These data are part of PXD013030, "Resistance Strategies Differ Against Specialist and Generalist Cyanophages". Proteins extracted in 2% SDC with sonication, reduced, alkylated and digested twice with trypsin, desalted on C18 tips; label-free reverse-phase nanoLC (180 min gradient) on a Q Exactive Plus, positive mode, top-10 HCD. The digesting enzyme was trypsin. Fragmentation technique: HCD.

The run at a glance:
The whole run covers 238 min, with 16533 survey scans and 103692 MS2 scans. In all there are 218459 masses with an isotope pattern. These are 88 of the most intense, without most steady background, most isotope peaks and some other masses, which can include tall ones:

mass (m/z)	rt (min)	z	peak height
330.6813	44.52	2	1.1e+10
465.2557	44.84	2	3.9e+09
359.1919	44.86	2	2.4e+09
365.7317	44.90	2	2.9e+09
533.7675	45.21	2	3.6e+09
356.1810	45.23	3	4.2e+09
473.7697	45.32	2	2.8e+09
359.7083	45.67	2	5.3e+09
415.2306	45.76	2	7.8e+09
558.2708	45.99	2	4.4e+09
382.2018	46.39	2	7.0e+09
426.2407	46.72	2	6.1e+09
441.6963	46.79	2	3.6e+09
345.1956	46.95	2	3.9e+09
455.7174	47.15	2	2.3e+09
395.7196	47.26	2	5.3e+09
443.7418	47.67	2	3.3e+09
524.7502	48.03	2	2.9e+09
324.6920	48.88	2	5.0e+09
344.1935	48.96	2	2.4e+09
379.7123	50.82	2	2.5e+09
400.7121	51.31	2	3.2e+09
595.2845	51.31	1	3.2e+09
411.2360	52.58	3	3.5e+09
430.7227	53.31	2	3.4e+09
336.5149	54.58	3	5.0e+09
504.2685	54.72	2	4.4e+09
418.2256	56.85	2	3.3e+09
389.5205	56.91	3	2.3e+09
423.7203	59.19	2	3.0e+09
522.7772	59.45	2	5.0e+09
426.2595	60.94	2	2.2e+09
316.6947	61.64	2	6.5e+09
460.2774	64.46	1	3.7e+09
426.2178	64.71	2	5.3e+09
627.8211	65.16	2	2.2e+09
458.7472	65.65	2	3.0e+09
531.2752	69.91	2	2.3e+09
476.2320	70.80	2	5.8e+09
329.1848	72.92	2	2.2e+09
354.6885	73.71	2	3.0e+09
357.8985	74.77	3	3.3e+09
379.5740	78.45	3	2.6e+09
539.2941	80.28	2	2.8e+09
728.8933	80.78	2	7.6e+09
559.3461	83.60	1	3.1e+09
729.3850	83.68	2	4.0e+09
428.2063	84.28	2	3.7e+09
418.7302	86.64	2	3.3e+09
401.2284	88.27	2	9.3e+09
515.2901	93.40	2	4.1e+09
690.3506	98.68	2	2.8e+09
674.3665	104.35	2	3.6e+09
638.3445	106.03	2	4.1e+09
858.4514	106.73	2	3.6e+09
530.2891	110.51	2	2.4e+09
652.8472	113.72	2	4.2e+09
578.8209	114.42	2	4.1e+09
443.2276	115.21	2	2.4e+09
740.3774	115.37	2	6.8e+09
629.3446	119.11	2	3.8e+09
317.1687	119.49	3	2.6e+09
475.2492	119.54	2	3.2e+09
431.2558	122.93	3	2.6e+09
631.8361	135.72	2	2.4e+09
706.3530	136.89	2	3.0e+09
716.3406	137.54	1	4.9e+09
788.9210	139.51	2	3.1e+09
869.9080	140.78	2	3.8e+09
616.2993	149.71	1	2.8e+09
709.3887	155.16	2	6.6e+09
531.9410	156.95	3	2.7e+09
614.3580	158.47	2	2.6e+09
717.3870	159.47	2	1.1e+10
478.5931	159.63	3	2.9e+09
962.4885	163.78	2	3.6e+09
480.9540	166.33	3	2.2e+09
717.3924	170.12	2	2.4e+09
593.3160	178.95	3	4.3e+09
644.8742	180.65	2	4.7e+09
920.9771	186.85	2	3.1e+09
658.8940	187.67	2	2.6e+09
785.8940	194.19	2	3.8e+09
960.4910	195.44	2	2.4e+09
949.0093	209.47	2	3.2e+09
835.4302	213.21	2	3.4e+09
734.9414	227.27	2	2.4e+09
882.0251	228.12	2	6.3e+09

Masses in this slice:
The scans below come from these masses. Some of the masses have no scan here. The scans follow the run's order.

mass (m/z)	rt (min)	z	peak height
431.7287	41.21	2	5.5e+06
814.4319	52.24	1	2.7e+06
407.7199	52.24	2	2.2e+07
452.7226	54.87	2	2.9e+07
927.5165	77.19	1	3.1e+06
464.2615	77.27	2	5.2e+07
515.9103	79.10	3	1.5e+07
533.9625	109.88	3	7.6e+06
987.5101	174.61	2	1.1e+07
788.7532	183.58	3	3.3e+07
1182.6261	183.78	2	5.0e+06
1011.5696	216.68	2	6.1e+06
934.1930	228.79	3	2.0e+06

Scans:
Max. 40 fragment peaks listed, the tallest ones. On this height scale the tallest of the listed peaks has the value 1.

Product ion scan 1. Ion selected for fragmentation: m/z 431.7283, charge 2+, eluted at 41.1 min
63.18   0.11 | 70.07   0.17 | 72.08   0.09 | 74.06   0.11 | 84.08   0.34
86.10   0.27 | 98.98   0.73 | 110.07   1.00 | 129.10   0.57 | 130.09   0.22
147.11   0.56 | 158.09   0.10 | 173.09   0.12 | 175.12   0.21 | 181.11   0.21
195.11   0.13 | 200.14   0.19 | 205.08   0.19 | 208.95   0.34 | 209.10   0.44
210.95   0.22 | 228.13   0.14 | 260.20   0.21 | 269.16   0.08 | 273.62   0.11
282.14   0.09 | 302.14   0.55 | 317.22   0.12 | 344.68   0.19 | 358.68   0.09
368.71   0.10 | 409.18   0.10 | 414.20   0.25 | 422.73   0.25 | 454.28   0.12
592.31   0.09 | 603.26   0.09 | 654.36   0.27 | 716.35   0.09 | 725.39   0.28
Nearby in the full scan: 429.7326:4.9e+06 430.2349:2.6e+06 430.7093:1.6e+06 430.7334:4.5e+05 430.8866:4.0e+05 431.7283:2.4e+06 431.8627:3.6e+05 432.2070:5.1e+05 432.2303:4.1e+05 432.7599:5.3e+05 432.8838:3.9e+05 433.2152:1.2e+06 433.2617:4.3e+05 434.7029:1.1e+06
What it could be:
#1 HAAEHGLK (confidence 0.90)
Assigned peaks: 84.08: imm. K-17, 86.10: imm. L/I, 110.07: imm. H, 129.10: y1-18, 130.09: y1-17, 147.11: y1, 181.11: a2, 209.10: b2, 260.20: y2, 273.62: b5^2, 302.14: b6^2, 317.22: y3, 358.68: b7^2, 409.18: b4, 422.73: precursor-18^2, 454.28: y4, 603.26: b6, 654.36: y6, 716.35: b7, 725.39: y7

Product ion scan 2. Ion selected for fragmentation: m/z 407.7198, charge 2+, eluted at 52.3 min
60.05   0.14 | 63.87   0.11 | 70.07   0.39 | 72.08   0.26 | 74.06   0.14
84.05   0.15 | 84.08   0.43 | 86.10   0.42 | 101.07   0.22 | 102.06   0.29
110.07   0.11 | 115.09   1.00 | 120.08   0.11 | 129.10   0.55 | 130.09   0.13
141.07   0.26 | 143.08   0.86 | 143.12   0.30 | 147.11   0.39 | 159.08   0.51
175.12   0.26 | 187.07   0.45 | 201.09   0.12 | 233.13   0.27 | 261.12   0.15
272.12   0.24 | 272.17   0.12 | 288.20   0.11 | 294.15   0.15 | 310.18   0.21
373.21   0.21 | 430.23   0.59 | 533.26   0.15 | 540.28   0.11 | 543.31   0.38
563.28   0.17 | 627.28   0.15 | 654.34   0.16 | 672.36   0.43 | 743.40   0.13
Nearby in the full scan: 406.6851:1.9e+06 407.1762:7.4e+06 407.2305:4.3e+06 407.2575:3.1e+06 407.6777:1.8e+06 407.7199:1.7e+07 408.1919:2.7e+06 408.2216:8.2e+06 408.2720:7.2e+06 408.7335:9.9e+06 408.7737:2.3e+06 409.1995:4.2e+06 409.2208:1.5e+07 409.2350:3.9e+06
What it could be:
#1 AAELGPEK (confidence 0.99)
Assigned peaks: 70.07: imm. P, 84.05: imm. E-18, 84.08: imm. K-17, 86.10: imm. L/I, 102.06: imm. E, 115.09: a2, 129.10: y1-18, 130.09: y1-17, 143.08: b2, 147.11: y1, 201.09: AE internal, 272.12: b3, 373.21: y3, 430.23: y4, 543.31: y5, 654.34: y6-18, 672.36: y6, 743.40: y7

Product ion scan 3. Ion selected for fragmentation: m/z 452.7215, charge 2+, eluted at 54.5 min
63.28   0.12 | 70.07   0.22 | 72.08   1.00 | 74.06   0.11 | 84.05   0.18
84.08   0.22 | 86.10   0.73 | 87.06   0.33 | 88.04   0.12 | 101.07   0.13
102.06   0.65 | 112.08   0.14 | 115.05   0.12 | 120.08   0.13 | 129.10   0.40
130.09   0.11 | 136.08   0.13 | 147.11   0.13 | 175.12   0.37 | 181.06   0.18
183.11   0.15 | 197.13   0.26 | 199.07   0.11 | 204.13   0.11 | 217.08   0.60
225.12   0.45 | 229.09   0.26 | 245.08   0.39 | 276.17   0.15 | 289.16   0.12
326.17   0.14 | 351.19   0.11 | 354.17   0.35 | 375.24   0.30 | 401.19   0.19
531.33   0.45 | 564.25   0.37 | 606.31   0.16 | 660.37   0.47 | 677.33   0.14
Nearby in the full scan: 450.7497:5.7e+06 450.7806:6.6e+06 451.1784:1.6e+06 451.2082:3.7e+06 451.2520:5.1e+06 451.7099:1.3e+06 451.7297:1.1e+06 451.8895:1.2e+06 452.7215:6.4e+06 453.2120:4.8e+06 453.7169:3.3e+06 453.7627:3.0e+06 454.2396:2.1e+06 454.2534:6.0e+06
What it could be:
#1 DEEGVVTR (confidence 0.99)
Assigned peaks: 72.08: imm. V, 74.06: imm. T, 84.05: imm. E-18, 88.04: a1, 102.06: imm. E, 175.12: y1, 217.08: a2, 245.08: b2, 276.17: y2, 375.24: y3, 531.33: y5, 660.37: y6

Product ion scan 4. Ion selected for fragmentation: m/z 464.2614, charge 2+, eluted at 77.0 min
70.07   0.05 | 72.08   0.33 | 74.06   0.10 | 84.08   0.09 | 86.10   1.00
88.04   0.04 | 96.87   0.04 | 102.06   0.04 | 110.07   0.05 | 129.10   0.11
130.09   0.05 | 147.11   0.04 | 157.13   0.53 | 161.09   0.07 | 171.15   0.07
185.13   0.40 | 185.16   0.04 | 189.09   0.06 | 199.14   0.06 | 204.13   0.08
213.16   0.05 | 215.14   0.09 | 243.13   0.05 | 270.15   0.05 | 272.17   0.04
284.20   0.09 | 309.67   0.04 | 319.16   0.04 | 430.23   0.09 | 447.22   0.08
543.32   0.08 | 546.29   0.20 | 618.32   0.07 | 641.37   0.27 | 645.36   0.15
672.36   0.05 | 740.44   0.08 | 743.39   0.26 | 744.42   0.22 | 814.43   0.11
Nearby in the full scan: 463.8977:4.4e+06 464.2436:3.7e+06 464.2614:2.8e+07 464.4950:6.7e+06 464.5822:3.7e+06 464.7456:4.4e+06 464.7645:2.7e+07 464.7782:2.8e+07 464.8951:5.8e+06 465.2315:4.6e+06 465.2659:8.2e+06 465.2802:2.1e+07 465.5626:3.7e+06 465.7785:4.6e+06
Compared with scan 2, this peptide measures about 113.08 Da heavier. The peaks in common include scan 2's y1, y4, y5, y6 and y7.
What it could be:
#1 LAAELGPEK (confidence 0.99)
Assigned peaks: 70.07: imm. P, 84.08: imm. K-17, 86.10: imm. L/I, 102.06: imm. E, 129.10: y1-18, 130.09: y1-17, 147.11: y1, 157.13: a2, 185.13: b2, 215.14: EL-28 internal, 243.13: EL internal, 430.23: y4, 543.32: y5, 672.36: y6, 743.39: y7, 814.43: y8

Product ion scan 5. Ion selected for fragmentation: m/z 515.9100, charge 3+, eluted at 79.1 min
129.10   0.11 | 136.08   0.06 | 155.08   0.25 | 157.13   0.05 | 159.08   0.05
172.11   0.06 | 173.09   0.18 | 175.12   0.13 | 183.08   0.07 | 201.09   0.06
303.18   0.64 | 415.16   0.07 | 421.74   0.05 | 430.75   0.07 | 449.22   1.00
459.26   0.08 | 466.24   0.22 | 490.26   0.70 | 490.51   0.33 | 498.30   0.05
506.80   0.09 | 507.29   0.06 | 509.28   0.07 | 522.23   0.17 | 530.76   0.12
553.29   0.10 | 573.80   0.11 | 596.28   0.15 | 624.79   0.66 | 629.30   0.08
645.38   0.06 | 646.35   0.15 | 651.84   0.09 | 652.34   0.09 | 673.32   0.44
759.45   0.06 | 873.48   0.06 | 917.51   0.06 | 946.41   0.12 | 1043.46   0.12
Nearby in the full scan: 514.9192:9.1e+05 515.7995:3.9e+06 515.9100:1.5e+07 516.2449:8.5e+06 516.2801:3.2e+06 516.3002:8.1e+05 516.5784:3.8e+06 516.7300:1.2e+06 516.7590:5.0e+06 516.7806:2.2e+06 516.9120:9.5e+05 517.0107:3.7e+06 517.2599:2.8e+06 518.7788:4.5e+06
What it could be:
#1 EAPGMEPYRPDQR (confidence 0.98)
Assigned peaks: 136.08: imm. Y, 173.09: a2, 175.12: y1, 183.08: b2-18, 201.09: b2, 303.18: y2, 415.16: PGME internal, 449.22: y11^3, 466.24: y7^2, 530.76: y8^2, 596.28: y9^2, 624.79: y10^2, 629.30: PYRPD internal, 673.32: y11^2

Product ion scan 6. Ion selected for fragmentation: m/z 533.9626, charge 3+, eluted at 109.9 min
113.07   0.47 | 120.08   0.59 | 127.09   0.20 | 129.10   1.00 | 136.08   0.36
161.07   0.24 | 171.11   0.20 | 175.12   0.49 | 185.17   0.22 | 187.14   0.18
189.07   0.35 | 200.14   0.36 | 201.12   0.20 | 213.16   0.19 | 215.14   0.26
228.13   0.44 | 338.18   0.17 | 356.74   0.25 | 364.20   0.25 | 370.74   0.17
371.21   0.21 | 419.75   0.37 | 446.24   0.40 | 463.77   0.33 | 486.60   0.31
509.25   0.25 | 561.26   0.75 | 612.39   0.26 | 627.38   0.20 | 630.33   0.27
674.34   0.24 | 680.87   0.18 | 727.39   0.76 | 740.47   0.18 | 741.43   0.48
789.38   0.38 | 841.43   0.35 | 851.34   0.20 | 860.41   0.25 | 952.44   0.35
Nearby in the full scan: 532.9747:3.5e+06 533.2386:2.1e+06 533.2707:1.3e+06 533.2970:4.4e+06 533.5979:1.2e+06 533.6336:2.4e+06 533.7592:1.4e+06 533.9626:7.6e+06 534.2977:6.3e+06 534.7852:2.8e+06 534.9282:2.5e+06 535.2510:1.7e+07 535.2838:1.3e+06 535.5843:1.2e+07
What it could be:
#1 KLK(cam)EALADLDEAAR (confidence 0.55)
#2 KLKE(cam)ALADLDEAAR (confidence 0.15)
Assigned peaks (top candidate): 175.12: y1, 370.74: b6^2, 446.24: y4, 463.77: b8^2, 561.26: y5, 627.38: b5, 674.34: y6, 727.39: y13-18^2, 740.47: b6, 789.38: y7, 860.41: y8

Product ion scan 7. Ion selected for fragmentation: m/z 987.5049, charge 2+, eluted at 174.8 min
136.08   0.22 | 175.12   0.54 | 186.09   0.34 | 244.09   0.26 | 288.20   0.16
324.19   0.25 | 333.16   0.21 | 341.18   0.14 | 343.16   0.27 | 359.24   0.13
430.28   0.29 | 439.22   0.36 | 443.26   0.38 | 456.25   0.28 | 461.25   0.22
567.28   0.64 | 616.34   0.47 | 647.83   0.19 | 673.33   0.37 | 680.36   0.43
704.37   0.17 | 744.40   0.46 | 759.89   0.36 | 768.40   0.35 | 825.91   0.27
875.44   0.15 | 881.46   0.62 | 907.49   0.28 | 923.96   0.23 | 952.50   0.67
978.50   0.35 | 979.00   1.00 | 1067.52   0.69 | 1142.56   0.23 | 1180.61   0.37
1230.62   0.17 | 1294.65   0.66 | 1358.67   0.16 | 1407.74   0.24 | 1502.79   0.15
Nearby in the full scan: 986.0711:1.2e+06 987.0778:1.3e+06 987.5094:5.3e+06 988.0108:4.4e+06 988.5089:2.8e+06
What it could be:
#1 (pyro)-QLVDQLNLDAHQGEAAIR (confidence 0.99)
Assigned peaks: 175.12: y1, 186.09: QG internal, 244.09: DQ internal, 288.20: y2, 324.19: b3, 343.16: VDQ internal, 359.24: y3, 430.28: y4, 439.22: b4, 456.25: LVDQ internal, 567.28: b5, 616.34: y6, 647.83: y12^2, 680.36: b6, 704.37: y13^2, 744.40: y7, 759.89: y14-17^2, 768.40: y14^2, 825.91: y15^2, 875.44: y16^2, 881.46: y8, 907.49: b8, 952.50: y9, 978.50: precursor-18^2, 979.00: precursor-17^2, 1067.52: y10, 1180.61: y11, 1230.62: b11, 1294.65: y12, 1358.67: b12, 1407.74: y13

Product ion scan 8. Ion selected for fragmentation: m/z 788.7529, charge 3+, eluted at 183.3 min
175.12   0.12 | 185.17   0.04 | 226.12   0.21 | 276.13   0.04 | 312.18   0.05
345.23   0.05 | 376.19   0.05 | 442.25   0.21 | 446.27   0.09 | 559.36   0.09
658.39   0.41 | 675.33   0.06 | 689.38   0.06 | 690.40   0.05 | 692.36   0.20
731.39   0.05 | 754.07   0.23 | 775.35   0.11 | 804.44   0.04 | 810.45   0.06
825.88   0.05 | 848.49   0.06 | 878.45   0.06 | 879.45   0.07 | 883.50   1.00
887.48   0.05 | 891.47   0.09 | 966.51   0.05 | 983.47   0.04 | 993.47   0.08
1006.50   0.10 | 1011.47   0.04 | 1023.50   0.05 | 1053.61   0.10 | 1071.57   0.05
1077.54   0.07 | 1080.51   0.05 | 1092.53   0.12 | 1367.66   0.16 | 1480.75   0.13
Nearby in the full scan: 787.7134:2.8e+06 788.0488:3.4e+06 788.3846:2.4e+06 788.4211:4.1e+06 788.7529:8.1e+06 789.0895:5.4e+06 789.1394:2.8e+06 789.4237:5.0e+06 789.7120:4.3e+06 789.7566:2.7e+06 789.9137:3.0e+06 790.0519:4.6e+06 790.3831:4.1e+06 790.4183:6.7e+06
What it could be:
#1 TSPVLHN(deam)GEGVFAGLPQPLTATR selected as M+1 (confidence 0.85)
Assigned peaks: 175.12: y1, 226.12: PQ internal, 276.13: FAG internal, 442.25: y8^2, 658.39: y6, 675.33: b14-18^2, 883.50: y8, 993.47: b10, 1053.61: y10, 1092.53: b11, 1367.66: b14, 1480.75: b15

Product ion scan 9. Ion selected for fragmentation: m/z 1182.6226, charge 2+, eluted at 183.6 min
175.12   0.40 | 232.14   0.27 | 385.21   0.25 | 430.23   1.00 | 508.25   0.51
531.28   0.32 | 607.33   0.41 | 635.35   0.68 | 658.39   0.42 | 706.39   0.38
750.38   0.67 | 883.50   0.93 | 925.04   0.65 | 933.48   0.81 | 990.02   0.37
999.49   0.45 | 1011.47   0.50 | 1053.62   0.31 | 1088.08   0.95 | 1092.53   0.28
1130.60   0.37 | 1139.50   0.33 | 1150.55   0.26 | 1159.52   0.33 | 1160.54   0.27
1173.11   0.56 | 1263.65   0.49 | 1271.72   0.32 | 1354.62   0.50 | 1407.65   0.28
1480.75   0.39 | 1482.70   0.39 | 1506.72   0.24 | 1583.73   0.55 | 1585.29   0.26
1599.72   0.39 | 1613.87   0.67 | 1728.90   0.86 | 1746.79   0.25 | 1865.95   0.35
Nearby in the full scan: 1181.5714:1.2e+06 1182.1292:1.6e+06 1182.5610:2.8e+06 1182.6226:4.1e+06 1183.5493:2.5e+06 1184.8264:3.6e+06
What it could be:
#1 TSPVLHN(deam)GEGVFAGLPQPLTATR selected as M+1 (confidence 0.90)
Assigned peaks: 175.12: y1, 385.21: b4, 635.35: b6, 658.39: y6, 750.38: b7, 883.50: y8, 933.48: y18^2, 990.02: y19^2, 1053.62: y10, 1088.08: y21^2, 1092.53: b11, 1173.11: precursor-18^2, 1271.72: y12, 1480.75: b15, 1613.87: y16, 1728.90: y17, 1865.95: y18

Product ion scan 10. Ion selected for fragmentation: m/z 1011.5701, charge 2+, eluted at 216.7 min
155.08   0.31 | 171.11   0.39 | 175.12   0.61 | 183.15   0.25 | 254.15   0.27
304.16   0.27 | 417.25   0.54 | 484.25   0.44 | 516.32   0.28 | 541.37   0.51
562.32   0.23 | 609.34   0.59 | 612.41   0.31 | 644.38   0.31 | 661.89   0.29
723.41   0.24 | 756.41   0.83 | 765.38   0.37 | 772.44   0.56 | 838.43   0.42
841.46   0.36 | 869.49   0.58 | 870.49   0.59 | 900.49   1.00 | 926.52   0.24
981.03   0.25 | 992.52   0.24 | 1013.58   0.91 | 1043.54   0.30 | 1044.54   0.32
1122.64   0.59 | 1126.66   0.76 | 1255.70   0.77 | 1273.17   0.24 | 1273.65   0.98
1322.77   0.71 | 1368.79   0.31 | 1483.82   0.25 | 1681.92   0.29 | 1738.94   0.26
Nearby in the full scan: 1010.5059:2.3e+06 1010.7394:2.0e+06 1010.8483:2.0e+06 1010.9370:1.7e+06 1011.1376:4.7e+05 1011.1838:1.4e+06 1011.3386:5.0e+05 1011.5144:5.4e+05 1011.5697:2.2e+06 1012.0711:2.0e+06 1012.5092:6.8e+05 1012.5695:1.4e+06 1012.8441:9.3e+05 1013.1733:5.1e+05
What it could be:
#1 VALGPTDLELLQQQVLER (confidence 0.99)
Assigned peaks: 155.08: GP internal, 171.11: b2, 175.12: y1, 304.16: y2, 417.25: y3, 516.32: y4, 644.38: y5, 772.44: y6, 841.46: y14^2, 900.49: y7, 926.52: y16^2, 1013.58: y8, 1122.64: b11, 1126.66: y9, 1255.70: y10, 1368.79: y11, 1483.82: y12, 1681.92: y14, 1738.94: y15

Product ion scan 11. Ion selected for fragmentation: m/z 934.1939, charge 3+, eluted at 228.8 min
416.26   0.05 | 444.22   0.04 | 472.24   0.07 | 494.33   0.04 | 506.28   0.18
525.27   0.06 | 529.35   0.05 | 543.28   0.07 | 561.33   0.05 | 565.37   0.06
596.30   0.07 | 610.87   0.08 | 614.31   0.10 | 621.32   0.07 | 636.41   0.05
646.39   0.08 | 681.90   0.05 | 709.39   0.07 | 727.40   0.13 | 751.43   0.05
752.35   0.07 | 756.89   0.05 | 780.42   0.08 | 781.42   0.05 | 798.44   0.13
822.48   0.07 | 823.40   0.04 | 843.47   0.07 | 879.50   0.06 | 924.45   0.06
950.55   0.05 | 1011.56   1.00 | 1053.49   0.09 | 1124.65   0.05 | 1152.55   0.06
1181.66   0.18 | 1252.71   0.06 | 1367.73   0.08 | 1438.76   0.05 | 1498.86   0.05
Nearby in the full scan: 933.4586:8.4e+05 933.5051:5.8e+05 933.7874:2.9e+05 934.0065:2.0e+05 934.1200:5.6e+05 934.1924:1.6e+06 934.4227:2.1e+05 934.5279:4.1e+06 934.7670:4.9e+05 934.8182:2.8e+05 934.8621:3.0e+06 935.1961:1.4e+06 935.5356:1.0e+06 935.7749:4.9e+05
What it could be:
#1 TAADLAALAPLLVAAADAGLPAAQDILQR (confidence 0.99)
Assigned peaks: 416.26: y3, 472.24: b5, 494.33: PLLVA internal, 506.28: y9^2, 525.27: b6-18, 529.35: y4, 543.28: b6, 565.37: PLLVAA internal, 596.30: b7-18, 614.31: b7, 709.39: b8-18, 727.40: b8, 780.42: b9-18, 798.44: b9, 843.47: y7, 1011.56: y9, 1124.65: y10, 1181.66: y11, 1252.71: y12, 1367.73: y13, 1438.76: y14

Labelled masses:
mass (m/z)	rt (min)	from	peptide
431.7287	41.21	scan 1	HAAEHGLK
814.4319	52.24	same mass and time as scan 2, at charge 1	AAELGPEK
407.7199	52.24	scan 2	AAELGPEK
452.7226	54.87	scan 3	DEEGVVTR
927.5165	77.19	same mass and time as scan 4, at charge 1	LAAELGPEK
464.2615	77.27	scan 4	LAAELGPEK
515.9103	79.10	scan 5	EAPGMEPYRPDQR
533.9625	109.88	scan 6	KLK(cam)EALADLDEAAR (uncertain)
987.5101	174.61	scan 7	(pyro)-QLVDQLNLDAHQGEAAIR
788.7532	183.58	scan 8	TSPVLHN(deam)GEGVFAGLPQPLTATR selected as M+1
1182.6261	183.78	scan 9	TSPVLHN(deam)GEGVFAGLPQPLTATR selected as M+1
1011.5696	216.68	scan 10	VALGPTDLELLQQQVLER
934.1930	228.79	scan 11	TAADLAALAPLLVAAADAGLPAAQDILQR